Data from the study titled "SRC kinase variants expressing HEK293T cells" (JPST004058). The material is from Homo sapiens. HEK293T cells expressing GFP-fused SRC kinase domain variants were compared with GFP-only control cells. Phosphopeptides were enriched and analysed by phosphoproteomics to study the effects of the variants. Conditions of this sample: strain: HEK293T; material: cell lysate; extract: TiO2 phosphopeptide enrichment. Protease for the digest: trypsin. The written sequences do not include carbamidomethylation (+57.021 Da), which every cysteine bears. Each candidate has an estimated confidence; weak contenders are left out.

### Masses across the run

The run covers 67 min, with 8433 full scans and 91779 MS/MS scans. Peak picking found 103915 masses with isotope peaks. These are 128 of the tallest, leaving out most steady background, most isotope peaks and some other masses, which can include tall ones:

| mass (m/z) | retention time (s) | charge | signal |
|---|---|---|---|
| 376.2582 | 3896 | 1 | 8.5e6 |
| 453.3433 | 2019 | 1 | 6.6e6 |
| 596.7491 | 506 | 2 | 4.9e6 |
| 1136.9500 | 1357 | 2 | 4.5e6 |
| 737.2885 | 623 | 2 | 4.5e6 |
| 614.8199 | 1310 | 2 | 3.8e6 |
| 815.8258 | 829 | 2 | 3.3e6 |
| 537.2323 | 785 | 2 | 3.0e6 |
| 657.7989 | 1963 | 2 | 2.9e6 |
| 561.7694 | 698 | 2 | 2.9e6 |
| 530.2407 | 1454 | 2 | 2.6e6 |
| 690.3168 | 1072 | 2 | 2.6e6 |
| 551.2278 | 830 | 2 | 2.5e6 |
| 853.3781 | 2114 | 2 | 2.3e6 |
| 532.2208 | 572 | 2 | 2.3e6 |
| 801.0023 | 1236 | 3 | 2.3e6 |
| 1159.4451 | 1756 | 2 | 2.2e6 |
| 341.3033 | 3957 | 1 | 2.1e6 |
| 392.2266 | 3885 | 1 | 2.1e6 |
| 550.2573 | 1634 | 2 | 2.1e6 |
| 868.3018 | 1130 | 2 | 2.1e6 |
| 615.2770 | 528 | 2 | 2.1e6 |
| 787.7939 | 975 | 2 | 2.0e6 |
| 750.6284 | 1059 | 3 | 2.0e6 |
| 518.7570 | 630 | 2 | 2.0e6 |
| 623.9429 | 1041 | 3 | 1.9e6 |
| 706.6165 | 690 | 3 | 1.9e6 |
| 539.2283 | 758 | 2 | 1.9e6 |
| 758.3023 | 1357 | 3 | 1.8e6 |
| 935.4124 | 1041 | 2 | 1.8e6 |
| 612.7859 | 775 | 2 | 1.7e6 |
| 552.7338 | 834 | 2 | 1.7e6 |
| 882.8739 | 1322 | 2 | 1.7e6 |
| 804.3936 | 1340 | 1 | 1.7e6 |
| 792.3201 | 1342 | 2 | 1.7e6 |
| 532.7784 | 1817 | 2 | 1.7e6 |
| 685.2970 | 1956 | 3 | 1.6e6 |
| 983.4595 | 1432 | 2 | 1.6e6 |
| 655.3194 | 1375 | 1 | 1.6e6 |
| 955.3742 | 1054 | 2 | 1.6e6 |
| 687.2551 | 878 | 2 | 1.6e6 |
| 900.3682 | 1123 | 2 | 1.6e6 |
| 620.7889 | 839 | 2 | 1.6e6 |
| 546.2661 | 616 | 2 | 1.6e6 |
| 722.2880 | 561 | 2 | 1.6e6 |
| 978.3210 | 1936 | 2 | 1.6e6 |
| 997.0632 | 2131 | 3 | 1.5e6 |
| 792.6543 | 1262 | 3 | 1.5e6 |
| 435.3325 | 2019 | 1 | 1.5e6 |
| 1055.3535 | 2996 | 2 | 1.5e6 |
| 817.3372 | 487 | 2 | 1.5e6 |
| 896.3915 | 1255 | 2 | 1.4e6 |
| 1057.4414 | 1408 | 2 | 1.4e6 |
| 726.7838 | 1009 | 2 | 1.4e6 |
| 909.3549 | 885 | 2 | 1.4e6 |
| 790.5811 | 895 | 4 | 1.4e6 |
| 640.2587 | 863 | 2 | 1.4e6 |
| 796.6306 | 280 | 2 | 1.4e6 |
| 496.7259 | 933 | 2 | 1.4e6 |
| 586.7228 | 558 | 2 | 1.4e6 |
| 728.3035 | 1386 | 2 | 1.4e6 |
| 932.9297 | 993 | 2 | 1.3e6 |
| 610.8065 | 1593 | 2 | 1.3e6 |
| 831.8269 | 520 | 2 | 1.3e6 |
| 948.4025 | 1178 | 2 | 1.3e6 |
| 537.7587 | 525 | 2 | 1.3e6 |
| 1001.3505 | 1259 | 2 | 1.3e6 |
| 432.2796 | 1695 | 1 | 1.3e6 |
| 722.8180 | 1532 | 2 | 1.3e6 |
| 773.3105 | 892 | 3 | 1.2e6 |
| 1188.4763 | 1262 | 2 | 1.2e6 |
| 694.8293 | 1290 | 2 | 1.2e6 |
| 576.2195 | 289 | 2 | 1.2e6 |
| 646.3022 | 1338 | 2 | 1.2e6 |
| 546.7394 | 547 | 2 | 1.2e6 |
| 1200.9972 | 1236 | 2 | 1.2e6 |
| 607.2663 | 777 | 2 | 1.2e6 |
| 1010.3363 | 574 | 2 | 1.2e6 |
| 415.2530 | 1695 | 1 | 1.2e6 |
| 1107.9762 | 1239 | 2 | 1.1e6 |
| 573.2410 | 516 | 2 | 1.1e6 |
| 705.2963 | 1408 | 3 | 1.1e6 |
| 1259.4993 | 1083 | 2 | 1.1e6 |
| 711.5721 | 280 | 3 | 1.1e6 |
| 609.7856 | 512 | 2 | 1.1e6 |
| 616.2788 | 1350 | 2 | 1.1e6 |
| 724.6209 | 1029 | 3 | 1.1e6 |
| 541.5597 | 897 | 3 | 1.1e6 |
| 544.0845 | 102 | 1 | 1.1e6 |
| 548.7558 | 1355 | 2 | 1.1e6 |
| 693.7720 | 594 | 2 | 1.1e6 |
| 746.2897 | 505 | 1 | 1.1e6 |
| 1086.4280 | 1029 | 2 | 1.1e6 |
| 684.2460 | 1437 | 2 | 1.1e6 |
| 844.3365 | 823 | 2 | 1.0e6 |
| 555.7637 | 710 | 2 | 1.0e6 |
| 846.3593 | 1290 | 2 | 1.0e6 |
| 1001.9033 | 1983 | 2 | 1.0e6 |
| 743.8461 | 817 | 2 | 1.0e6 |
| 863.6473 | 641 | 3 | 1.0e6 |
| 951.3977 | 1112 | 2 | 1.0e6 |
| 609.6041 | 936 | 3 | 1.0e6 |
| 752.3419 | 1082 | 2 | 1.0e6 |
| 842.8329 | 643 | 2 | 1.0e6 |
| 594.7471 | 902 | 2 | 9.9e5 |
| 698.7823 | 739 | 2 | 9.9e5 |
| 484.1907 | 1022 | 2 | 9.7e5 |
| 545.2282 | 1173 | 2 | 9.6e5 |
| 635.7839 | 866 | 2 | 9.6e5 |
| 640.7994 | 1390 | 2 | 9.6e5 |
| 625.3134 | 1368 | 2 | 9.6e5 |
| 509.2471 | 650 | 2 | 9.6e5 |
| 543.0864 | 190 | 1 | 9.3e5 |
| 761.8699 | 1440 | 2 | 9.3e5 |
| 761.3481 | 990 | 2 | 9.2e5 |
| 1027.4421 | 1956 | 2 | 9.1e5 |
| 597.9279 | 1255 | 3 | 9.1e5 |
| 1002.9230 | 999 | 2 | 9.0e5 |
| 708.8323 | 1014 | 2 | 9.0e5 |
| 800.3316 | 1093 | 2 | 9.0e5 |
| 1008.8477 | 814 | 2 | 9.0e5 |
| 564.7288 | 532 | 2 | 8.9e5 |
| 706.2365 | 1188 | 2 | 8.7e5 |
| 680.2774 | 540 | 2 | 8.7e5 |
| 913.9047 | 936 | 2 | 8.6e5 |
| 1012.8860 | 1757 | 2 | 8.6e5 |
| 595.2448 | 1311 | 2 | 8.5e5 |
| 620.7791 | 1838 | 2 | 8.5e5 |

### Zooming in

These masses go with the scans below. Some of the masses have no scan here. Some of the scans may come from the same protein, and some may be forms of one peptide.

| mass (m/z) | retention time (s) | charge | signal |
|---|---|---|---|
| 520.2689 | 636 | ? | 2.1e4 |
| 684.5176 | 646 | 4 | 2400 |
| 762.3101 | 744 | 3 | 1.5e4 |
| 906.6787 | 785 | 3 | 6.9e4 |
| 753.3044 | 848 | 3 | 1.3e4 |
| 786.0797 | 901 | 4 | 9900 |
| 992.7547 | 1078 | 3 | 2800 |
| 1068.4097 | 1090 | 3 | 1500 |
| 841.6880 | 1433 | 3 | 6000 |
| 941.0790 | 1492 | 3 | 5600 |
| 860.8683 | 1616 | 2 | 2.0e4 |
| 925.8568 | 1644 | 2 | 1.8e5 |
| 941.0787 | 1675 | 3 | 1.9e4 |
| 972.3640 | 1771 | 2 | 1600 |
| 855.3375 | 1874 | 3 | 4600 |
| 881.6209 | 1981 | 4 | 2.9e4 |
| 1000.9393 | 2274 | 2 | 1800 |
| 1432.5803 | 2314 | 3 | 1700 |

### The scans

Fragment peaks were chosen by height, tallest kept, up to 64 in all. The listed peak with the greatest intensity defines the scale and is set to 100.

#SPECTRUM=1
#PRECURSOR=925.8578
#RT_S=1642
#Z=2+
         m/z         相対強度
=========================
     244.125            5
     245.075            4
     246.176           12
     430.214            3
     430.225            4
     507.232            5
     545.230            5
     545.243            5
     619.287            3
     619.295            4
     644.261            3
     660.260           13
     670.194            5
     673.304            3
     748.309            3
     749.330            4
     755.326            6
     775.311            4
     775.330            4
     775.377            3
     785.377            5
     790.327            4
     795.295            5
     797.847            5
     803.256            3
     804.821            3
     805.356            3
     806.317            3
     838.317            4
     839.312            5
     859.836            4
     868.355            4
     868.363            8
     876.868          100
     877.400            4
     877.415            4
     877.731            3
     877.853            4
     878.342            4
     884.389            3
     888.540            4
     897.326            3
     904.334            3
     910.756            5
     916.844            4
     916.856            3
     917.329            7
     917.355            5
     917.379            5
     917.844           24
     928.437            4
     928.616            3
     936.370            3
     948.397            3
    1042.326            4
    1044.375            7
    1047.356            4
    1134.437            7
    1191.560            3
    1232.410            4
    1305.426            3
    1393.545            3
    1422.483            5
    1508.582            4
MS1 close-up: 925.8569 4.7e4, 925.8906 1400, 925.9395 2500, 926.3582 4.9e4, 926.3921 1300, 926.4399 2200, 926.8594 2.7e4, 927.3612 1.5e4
Annotated peaks: 619.295 is y5; 1044.375 is y8 +ES[+79.9663]E; 775.311 is y12++; 430.214 is b3 +WDK; 545.230 is b4 +D; 660.260 is b5 +D; 936.370 is b7 +FE; 1232.410 is b9 +S[+79.9663]E; 803.256 is b12++ +EED; 897.326 is y7-H2O; 1134.437 is b9-H3PO4; 876.868 is prec-H3PO4++; 916.844 is prec-H2O++; 917.329 is prec-NH3++; 245.075 is internal-ED
Putative peptide: WDKDDFES[+79.9663]EEEDVK (confidence 99%)
From: E3 ubiquitin-protein ligase RBBP6 (RBBP6, Q7Z6E9)

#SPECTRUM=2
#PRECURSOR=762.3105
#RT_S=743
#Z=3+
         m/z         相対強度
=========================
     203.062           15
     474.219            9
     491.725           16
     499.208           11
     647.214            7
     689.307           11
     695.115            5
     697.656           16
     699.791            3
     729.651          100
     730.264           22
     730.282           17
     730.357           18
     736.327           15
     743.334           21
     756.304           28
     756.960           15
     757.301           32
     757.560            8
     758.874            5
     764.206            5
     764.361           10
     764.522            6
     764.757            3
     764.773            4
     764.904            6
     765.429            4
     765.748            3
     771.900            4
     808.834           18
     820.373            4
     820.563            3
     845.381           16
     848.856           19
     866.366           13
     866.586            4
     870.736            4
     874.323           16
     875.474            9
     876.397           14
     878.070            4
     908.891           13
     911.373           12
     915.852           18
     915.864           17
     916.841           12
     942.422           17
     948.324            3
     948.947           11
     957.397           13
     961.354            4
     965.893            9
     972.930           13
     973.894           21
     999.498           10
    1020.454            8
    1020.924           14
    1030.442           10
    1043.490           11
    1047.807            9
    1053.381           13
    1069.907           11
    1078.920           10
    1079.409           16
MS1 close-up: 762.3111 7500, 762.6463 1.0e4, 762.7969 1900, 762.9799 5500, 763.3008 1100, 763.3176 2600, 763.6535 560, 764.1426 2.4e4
Annotated peaks: 491.725 is y7++; 1078.920 is y18++; 474.219 is b4; 730.282 is b13++; 874.323 is b15++ +CQ; 1069.907 is b18++ +T[+79.9663]PI; 730.357 is y13-H3PO4++; 915.852 is b16-H3PO4++; 1020.924 is b18-H3PO4++; 729.651 is prec-H3PO4+++; 756.304 is prec-H2O+++
Putative peptide: KDETS[+79.9663]SSSEANSRCQT[+79.9663]PIK (confidence 20%); or KDETSSSSEANS[+79.9663]RCQT[+79.9663]PIK (confidence 15%); or KDETSS[+79.9663]SSEANSRCQT[+79.9663]PIK (confidence 15%); or KDETSSSS[+79.9663]EANSRCQT[+79.9663]PIK (confidence 10%); or something else (confidence 40%)
Localization is not certain.
From: Histone-lysine N-methyltransferase EZH2 (EZH2, Q15910), if the peptide is right

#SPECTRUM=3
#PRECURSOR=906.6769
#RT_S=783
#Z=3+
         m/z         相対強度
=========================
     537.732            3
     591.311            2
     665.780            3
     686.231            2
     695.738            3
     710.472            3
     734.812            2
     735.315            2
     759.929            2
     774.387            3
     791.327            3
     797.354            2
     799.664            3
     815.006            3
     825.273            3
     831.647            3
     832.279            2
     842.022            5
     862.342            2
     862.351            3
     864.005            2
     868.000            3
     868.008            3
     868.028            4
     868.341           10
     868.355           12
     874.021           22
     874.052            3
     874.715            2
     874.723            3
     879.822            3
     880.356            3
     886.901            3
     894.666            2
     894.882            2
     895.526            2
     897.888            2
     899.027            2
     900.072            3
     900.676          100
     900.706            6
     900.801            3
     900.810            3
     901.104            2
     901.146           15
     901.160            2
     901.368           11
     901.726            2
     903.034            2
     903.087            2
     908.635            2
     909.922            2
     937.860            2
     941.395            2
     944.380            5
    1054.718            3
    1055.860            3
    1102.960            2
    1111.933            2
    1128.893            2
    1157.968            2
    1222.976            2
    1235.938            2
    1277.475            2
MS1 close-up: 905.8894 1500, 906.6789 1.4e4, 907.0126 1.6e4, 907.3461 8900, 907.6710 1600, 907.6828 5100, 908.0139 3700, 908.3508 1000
Annotated peaks: no assignments
Putative peptide: no confident match

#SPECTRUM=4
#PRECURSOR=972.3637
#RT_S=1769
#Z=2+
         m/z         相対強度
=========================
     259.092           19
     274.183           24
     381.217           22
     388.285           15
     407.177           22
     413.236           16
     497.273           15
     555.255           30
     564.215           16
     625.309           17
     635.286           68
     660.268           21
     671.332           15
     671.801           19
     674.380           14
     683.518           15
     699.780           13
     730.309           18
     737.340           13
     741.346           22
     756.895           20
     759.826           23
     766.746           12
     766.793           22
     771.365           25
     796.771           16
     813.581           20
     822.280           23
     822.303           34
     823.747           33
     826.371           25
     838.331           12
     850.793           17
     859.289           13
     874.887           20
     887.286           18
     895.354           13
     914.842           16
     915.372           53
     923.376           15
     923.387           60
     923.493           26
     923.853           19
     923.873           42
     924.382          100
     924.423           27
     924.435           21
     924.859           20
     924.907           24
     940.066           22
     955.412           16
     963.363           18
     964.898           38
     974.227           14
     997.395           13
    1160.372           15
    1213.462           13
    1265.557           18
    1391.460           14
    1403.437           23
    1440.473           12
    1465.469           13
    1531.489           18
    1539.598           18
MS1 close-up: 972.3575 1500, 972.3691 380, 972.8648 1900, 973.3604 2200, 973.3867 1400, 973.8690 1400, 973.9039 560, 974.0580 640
Annotated peaks: 381.217 is y3 +SFK; 1531.489 is y12; 413.236 is b4; 671.332 is b6 +EE; 838.331 is b7 +S[+79.9663]; 766.793 is y13-H3PO4++; 923.376 is prec-H3PO4++; 963.363 is prec-H2O++
Putative peptide: ALEVEES[+79.9663]NS[+79.9663]EDEASFK (confidence 70%); or ALEVEES[+79.9663]NSEDEAS[+79.9663]FK (confidence 10%); or ALEVEESNS[+79.9663]EDEAS[+79.9663]FK (confidence 5%)
Localization is not certain.
From: Protein ENL (MLLT1, Q03111)

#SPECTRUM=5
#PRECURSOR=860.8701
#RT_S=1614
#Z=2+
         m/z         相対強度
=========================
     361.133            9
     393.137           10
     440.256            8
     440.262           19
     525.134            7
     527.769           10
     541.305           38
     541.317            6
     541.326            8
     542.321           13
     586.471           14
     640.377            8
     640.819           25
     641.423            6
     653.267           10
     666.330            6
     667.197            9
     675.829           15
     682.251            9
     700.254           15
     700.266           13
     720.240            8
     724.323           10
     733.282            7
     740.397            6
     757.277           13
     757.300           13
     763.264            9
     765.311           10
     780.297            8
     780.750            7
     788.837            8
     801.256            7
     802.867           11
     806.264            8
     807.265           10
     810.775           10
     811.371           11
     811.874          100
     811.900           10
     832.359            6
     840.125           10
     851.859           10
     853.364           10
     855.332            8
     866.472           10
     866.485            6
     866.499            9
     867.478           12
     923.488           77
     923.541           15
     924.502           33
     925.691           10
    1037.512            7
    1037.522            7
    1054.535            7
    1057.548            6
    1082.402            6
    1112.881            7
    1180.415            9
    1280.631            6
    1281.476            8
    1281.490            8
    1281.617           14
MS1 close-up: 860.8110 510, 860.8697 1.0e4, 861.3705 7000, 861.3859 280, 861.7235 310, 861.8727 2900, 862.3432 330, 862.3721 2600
Annotated peaks: 440.262 is y4; 541.305 is y5 +T; 640.377 is y6 +V; 866.472 is y8 +PE; 923.488 is y9 +G; 1054.535 is y10 +M; 527.769 is y10++; 1280.631 is y12 +PE; 640.819 is y12++; 724.323 is y13++ +S[+79.9663]; 788.837 is y14++ +E; 832.359 is y15++ +S; 667.197 is b6; 1180.415 is b11; 1281.476 is b12 +T; 1037.512 is y10-NH3; 700.266 is b7-H3PO4; 757.277 is b8-H3PO4; 811.874 is prec-H3PO4++; 851.859 is prec-H2O++
Putative peptide: GSES[+79.9663]PEMGPEVTPAPR (confidence 95%)
From: DNA-binding protein RFX5 (RFX5, P48382)

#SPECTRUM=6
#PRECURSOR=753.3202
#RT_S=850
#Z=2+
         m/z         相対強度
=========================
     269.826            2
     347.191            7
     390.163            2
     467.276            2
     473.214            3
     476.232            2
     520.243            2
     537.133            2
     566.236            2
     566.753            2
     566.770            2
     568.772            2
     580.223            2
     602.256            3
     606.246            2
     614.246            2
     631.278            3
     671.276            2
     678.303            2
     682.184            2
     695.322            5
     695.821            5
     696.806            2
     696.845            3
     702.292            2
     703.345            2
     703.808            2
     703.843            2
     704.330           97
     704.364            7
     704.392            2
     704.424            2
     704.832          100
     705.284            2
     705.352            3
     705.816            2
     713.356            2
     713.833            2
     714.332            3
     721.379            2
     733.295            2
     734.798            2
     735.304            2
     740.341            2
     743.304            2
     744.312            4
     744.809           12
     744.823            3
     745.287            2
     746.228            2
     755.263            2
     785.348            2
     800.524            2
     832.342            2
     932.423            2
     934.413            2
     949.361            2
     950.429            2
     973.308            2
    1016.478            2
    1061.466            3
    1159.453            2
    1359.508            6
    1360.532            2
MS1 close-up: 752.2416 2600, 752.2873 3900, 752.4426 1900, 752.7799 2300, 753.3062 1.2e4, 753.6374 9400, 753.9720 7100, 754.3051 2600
Annotated peaks: 347.191 is y3 +AEK; 476.232 is y4 +E; 602.256 is y9++; 1159.453 is b9; 580.223 is b9++; 1359.508 is b11 +AE; 785.348 is b7-H3PO4; 932.423 is b8-H3PO4; 1061.466 is b9-H3PO4; 566.753 is b10-H3PO4++; 631.278 is b11-H3PO4++; 704.330 is prec-H3PO4++; 744.312 is prec-H2O++; 744.809 is prec-NH3++
Putative peptide: NTSRQES[+79.9663]FEAEK (confidence 75%); or NTS[+79.9663]RQESFEAEK (confidence 15%); or NT[+79.9663]SRQESFEAEK (confidence 5%)
Localization is not certain.
From: Zinc finger protein 592 (ZNF592, Q92610)

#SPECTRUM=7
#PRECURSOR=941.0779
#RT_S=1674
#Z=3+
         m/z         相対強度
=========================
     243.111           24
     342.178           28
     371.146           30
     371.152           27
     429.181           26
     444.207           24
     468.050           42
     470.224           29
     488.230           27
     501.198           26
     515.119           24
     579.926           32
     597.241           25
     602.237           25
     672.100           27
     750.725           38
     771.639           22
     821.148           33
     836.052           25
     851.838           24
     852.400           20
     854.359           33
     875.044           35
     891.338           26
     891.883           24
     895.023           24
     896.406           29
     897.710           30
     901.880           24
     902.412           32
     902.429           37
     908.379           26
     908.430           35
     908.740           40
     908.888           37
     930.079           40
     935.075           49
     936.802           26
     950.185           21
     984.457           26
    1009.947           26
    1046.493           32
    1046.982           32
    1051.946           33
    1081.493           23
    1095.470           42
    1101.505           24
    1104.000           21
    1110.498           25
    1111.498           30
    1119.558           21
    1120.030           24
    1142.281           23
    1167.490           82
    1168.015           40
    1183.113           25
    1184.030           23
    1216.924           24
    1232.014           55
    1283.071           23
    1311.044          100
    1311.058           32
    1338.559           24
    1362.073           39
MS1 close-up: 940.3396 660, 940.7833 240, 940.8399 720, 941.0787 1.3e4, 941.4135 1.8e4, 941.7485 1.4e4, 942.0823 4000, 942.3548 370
Annotated peaks: 851.838 is y15++; 1051.946 is y19++; 1095.470 is y20++ +S; 1167.490 is y22++ +GS; 1232.014 is y23++ +E; 1311.058 is y25++ +GT; 488.230 is b5; 1119.558 is b12; 852.400 is y16-H3PO4++; 1046.493 is y20-H3PO4++; 470.224 is b5-H2O; 908.430 is prec-H3PO4+++; 935.075 is prec-H2O+++
Putative peptide: VTGTEGSSSTLVDY[+79.9663]TSTSSTGGS[+79.9663]PVRK (confidence 25%); or VTGTEGSSSTLVDYTSTSS[+79.9663]TGGS[+79.9663]PVRK (confidence 5%); or VTGTEGSSSTLVDYTS[+79.9663]TSSTGGS[+79.9663]PVRK (confidence 5%); or VTGTEGSSSTLVDYTSTS[+79.9663]STGGS[+79.9663]PVRK (confidence 5%); or something else (confidence 60%)
Localization is not certain.
From: E3 ubiquitin-protein ligase RBBP6 (RBBP6, Q7Z6E9), if the peptide is right

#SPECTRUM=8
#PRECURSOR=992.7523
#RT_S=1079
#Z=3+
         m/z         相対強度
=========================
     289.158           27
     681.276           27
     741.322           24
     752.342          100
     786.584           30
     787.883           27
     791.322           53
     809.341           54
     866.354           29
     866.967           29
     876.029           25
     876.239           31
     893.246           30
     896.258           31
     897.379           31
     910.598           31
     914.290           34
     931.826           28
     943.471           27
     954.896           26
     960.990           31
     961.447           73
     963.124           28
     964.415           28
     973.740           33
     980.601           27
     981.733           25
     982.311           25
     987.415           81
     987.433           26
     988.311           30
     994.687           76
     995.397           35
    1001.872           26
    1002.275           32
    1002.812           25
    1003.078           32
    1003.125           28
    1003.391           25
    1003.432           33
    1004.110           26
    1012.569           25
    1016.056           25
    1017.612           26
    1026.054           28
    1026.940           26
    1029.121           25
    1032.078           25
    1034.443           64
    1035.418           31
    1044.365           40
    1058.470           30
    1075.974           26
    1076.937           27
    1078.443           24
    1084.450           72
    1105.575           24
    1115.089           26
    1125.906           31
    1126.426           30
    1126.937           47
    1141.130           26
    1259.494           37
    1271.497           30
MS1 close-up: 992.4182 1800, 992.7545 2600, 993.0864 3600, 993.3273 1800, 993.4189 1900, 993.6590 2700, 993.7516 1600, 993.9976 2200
Annotated peaks: no assignments
Putative peptide: no reliable match

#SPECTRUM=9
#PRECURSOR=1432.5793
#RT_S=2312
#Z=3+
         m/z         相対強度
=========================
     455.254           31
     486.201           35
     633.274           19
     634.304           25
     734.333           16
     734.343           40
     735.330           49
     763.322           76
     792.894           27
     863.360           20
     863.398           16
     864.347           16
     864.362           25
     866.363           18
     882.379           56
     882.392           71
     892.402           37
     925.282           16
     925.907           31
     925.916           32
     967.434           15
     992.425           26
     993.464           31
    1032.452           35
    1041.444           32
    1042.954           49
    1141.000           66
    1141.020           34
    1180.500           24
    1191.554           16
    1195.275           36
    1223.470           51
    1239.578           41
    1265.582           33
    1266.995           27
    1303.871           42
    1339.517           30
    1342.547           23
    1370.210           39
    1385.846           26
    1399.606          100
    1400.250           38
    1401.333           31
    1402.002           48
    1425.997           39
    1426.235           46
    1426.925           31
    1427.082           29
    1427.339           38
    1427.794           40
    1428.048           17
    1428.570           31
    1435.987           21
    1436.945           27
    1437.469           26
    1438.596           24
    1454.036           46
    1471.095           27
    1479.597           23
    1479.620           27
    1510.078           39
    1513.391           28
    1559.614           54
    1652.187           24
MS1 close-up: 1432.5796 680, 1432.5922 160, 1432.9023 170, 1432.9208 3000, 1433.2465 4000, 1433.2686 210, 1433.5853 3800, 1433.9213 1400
Annotated peaks: 763.322 is y6; 1191.554 is y10; 882.392 is y15++; 925.907 is y16++ +S; 633.274 is b6; 734.333 is b7 +T; 863.360 is b8 +E; 1339.517 is b12; 1032.452 is y18-NH3++; 1426.925 is prec-NH3+++
Putative peptide: LSSSEETESTQCCPGS[+79.9663]PVAQTESPCDLSSIVEEENTDR (confidence 40%); or LSSSEETESTQCCPGSPVAQT[+79.9663]ESPCDLSSIVEEENTDR (confidence 5%); or LSSSEETESTQCCPGSPVAQTES[+79.9663]PCDLSSIVEEENTDR (confidence 5%); or something else (confidence 50%)
Localization is not certain.
From: A-kinase anchor protein 13 (AKAP13, Q12802), if the peptide is right

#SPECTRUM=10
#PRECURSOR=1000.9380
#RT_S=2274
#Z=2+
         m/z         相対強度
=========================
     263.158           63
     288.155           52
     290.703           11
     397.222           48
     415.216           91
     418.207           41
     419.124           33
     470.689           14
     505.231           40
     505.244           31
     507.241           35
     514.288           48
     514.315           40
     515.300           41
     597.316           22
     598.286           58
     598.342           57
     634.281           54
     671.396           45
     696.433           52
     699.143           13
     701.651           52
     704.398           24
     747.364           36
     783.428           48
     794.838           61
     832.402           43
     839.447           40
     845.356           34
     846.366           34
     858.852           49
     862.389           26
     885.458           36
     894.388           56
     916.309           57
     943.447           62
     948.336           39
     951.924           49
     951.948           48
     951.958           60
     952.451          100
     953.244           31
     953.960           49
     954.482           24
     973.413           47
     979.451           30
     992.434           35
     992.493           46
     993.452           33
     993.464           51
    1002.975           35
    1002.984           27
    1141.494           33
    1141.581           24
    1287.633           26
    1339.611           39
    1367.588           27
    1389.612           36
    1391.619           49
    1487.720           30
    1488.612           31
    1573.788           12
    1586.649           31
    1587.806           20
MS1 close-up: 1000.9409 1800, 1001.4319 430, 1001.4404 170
Annotated peaks: 418.207 is y3 +DQR; 505.231 is y4 +S; 634.281 is y5 +E; 747.364 is y6 +L; 862.389 is y7 +D; 1586.649 is y13; 415.216 is b4; 514.288 is b5 +V; 1367.588 is b12; 845.356 is y7-NH3; 973.413 is y8-H2O; 1389.612 is y12-H3PO4; 783.428 is b8-H3PO4; 951.948 is prec-H3PO4++; 992.434 is prec-NH3++; 846.366 is y7-NH3 isotope; 952.451 is prec-H3PO4++ isotope
Putative peptide: VDSLVSLS[+79.9663]EEDLESDQR (confidence 65%); or VDSLVS[+79.9663]LSEEDLESDQR (confidence 35%)
Localization is not certain.
From: A-kinase anchor protein 13 (AKAP13, Q12802)

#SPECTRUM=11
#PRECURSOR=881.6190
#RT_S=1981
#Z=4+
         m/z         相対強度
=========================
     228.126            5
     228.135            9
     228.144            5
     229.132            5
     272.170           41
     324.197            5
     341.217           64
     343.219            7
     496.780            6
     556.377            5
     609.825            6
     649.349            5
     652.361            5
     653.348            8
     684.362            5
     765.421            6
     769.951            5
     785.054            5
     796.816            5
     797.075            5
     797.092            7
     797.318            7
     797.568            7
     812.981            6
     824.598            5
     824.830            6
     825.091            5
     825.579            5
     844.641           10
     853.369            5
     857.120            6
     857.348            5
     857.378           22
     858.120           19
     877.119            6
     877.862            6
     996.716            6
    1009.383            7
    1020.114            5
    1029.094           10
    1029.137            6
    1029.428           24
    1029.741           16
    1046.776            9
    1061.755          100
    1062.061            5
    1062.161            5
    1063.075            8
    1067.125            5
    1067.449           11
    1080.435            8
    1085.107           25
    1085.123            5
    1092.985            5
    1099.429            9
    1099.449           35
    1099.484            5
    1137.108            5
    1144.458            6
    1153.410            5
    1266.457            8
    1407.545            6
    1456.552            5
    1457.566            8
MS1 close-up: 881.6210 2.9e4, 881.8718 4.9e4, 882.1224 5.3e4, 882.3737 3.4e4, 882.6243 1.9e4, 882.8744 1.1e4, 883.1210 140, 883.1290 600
Annotated peaks: 272.170 is y2 +PR; 1153.410 is y18++; 1266.457 is y20++ +PE; 844.641 is y20+++; 1061.755 is y26+++; 1099.449 is y27+++ +I; 228.135 is b2 +VQ; 341.217 is b3 +I; 496.780 is b9++; 609.825 is b11++ +PE; 324.197 is b3-NH3; 649.349 is b12-H2O++; 857.120 is prec-H3PO4++++; 877.119 is prec-H2O++++; 857.378 is prec-H3PO4++++ isotope
Putative peptide: VQIPVSRPDPEPVS[+79.9663]DNEEDSY[+79.9663]DEEIHDPR (confidence 35%); or VQIPVSRPDPEPVSDNEEDS[+79.9663]Y[+79.9663]DEEIHDPR (confidence 20%); or VQIPVSRPDPEPVS[+79.9663]DNEEDS[+79.9663]YDEEIHDPR (confidence 5%); or something else (confidence 40%)
Localization is not certain.
From: Tight junction protein 1 (TJP1, Q07157), if the peptide is right

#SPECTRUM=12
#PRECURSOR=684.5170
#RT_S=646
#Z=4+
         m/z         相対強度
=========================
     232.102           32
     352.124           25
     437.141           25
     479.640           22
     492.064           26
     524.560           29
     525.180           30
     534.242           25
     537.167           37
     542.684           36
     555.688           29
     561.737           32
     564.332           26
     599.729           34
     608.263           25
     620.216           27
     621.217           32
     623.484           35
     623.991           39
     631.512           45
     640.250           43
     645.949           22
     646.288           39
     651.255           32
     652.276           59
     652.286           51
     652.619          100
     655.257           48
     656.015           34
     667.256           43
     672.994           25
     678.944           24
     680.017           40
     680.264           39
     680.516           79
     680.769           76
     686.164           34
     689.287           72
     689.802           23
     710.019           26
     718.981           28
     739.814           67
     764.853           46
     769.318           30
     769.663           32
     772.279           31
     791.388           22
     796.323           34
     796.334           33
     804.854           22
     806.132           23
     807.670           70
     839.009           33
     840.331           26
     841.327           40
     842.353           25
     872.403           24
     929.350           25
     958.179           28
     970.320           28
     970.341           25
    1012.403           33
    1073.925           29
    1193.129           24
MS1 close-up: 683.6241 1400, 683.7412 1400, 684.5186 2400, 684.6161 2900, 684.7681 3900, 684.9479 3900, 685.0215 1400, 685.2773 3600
Annotated peaks: 534.242 is y4; 791.388 is y6 +KE; 689.287 is y12++; 739.814 is y13++ +T; 840.331 is y22+++; 970.320 is b8; 652.276 is y11-NH3++; 680.769 is y12-NH3++; 929.350 is b9-H3PO4; 555.688 is b10-H2O++; 620.216 is b11-H2O++; 680.017 is prec-H2O++++; 680.264 is prec-NH3++++; 680.516 is prec-NH3++++ isotope
Putative peptide: DTDS[+79.9663]DREAGTETGGENNDKEEEEK (confidence 55%); or DT[+79.9663]DSDREAGTETGGENNDKEEEEK (confidence 30%)
Localization is not certain.
From: Histone-lysine N-methyltransferase EZH2 (EZH2, Q15910)

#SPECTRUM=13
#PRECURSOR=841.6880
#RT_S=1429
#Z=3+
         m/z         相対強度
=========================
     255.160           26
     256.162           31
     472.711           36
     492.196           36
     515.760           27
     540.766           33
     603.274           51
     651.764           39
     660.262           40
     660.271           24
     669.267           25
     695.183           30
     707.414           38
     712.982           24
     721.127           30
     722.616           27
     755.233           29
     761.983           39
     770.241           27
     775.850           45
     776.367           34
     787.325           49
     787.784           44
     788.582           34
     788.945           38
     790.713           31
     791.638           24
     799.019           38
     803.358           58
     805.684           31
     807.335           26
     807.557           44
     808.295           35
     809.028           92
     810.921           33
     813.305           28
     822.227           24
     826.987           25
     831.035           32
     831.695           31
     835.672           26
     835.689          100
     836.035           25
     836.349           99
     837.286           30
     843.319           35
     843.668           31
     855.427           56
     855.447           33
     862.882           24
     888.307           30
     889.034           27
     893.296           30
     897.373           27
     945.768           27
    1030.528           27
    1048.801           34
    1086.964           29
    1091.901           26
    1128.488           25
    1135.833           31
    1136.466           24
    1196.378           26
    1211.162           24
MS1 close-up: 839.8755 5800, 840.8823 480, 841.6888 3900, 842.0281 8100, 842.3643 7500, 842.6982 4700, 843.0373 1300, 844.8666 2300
Annotated peaks: 855.427 is y8; 492.196 is b4; 660.262 is b11++; 809.028 is prec-H3PO4+++; 835.689 is prec-H2O+++
Putative peptide: RPAS[+79.9663]PSS[+79.9663]PEHLPAT[+79.9663]PAESPAQR (confidence 20%); or RPAS[+79.9663]PS[+79.9663]SPEHLPAT[+79.9663]PAESPAQR (confidence 5%); or something else (confidence 75%)
Localization is not certain.
From: Sin3 histone deacetylase corepressor complex component SDS3 (SUDS3, Q9H7L9), if the peptide is right

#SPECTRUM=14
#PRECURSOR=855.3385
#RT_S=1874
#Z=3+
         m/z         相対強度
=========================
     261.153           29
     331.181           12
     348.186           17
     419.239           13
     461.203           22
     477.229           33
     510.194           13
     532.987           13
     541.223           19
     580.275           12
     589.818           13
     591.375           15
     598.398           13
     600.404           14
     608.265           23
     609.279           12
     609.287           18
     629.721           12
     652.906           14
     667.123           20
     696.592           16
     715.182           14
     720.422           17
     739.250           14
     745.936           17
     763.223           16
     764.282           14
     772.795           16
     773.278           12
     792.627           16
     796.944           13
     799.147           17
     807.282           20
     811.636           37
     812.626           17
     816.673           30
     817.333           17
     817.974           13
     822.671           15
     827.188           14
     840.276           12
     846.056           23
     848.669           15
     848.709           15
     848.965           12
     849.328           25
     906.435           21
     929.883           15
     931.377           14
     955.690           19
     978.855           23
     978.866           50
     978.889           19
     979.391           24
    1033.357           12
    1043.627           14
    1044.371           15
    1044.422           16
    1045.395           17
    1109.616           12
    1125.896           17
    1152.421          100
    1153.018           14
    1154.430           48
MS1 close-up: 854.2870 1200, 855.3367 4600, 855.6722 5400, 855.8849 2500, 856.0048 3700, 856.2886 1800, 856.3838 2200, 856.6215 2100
Annotated peaks: 629.721 is y10++; 772.795 is y13++ +SAQ; 978.866 is y17++; 1044.371 is y18++ +M; 1152.421 is y20++ +SE; 261.153 is b2 +IF; 348.186 is b3 +S; 477.229 is b4 +E; 608.265 is b5 +M; 764.282 is y13-NH3++; 929.883 is y17-H3PO4++; 580.275 is a5; 822.671 is prec-H3PO4+++; 849.328 is prec-H2O+++
Putative peptide: IFSEMPEGESAQHS[+79.9663]DGESDFER (confidence 50%); or IFSEMPEGESAQHSDGES[+79.9663]DFER (confidence 40%)
Localization is not certain.
From: Zinc finger and SCAN domain-containing protein 2 (ZSCAN2, Q7Z7L9)

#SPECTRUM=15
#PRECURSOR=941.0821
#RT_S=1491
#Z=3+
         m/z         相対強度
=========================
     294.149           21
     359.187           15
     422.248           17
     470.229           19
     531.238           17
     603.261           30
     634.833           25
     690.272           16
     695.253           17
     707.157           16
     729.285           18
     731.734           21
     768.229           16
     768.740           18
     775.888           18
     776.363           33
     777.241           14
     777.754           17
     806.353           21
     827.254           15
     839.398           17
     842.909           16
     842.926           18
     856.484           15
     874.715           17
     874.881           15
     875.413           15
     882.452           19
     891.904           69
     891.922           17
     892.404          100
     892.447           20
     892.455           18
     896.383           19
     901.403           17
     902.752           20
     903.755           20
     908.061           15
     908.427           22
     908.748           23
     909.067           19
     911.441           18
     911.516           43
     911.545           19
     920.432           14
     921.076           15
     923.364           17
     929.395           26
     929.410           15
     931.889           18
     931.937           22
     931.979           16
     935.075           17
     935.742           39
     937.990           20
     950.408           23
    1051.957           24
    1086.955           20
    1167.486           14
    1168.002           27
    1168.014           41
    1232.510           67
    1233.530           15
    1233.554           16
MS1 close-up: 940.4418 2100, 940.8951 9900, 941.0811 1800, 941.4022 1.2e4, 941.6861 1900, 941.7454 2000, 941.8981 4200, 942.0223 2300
Annotated peaks: 1051.957 is y19++; 1167.486 is y22++ +GSS; 359.187 is b4; 806.353 is b9; 1086.955 is y20-NH3++; 1233.554 is y24-H3PO4++; 470.229 is b5-H2O; 908.427 is prec-H3PO4+++; 935.075 is prec-H2O+++
Putative peptide: VTGTEGSSSTLVDY[+79.9663]TSTSSTGGS[+79.9663]PVRK (confidence 10%); or VTGTEGSSSTLVDYTSTSS[+79.9663]TGGS[+79.9663]PVRK (confidence 5%); or VTGTEGSSSTLVDYTSTS[+79.9663]STGGS[+79.9663]PVRK (confidence 5%); or VTGTEGSSSTLVDYTS[+79.9663]TSSTGGS[+79.9663]PVRK (confidence 5%); or something else (confidence 75%)
Localization is not certain.
From: E3 ubiquitin-protein ligase RBBP6 (RBBP6, Q7Z6E9), if the peptide is right

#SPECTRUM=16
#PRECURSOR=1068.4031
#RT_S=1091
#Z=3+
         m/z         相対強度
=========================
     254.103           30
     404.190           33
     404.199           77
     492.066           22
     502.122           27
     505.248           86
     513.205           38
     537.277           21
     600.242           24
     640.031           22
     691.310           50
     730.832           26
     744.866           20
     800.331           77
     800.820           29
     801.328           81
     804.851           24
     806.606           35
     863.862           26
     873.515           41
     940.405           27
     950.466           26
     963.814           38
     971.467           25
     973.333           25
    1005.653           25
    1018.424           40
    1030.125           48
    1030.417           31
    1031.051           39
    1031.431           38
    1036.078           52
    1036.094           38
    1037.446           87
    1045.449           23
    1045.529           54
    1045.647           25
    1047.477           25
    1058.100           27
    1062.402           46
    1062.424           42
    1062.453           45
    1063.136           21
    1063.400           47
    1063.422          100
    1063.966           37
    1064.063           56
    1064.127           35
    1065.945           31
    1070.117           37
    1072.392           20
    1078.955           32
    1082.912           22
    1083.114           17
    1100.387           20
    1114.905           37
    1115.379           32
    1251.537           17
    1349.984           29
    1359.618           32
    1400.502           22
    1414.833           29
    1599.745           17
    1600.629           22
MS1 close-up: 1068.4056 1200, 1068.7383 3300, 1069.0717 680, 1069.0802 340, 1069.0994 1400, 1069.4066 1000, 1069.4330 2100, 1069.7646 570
Annotated peaks: 404.199 is y3 +PCK; 505.248 is y4 +T; 691.310 is y6 +DA; 973.333 is y8 +DS[+79.9663]; 1072.392 is y9 +V; 513.205 is b5; 600.242 is b6 +S; 940.405 is b10; 1349.984 is b27++; 1400.502 is b28++ +T; 1062.402 is prec-H2O+++
Putative peptide: HSSNSSSGPVSSSSATQSS[+79.9663]SSDVDS[+79.9663]DATPCK (confidence 10%); or HSSNSSSGPVSSSSATQSSS[+79.9663]SDVDS[+79.9663]DATPCK (confidence 10%); or HSSNSSSGPVSSSSATQS[+79.9663]SSSDVDS[+79.9663]DATPCK (confidence 10%); or HSSNSSSGPVSSSSATQSSSS[+79.9663]DVDS[+79.9663]DATPCK (confidence 10%); or something else (confidence 60%)
Localization is not certain.
From: Isoform 3 of Terminal nucleotidyltransferase 4B (TENT4B, Q8NDF8-3) (or a close relative), if the peptide is right

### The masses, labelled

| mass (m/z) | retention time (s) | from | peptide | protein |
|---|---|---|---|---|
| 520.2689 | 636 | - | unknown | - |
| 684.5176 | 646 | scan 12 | DTDS[+79.9663]DREAGTETGGENNDKEEEEK (site uncertain) | EZH2 |
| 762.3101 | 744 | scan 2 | KDETS[+79.9663]SSSEANSRCQT[+79.9663]PIK (only a guess) | EZH2, if the peptide is right |
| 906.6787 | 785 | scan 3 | unknown | - |
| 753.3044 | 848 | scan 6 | NTSRQES[+79.9663]FEAEK (site uncertain) | ZNF592 |
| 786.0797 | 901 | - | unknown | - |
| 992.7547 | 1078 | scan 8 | unknown | - |
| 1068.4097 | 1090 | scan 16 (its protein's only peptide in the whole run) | HSSNSSSGPVSSSSATQSS[+79.9663]SSDVDS[+79.9663]DATPCK (only a guess) | TENT4B (or a close relative), if the peptide is right (rests on one peptide) |
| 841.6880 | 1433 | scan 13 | RPAS[+79.9663]PSS[+79.9663]PEHLPAT[+79.9663]PAESPAQR (only a guess) | SUDS3, if the peptide is right |
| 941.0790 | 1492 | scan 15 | VTGTEGSSSTLVDY[+79.9663]TSTSSTGGS[+79.9663]PVRK (only a guess) | RBBP6, if the peptide is right |
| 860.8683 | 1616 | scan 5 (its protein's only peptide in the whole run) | GSES[+79.9663]PEMGPEVTPAPR | RFX5 (rests on one peptide) |
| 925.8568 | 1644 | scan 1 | WDKDDFES[+79.9663]EEEDVK | RBBP6 |
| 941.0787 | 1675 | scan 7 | VTGTEGSSSTLVDY[+79.9663]TSTSSTGGS[+79.9663]PVRK (only a guess) | RBBP6, if the peptide is right |
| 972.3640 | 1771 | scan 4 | ALEVEES[+79.9663]NS[+79.9663]EDEASFK (site uncertain) | MLLT1 |
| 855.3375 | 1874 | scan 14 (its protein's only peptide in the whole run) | IFSEMPEGESAQHS[+79.9663]DGESDFER (site uncertain) | ZSCAN2 (rests on one peptide) |
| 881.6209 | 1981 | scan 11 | VQIPVSRPDPEPVS[+79.9663]DNEEDSY[+79.9663]DEEIHDPR (only a guess) | TJP1, if the peptide is right |
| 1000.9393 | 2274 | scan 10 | VDSLVSLS[+79.9663]EEDLESDQR (site uncertain) | AKAP13 |
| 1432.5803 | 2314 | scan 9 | LSSSEETESTQCCPGS[+79.9663]PVAQTESPCDLSSIVEEENTDR (only a guess) | AKAP13, if the peptide is right |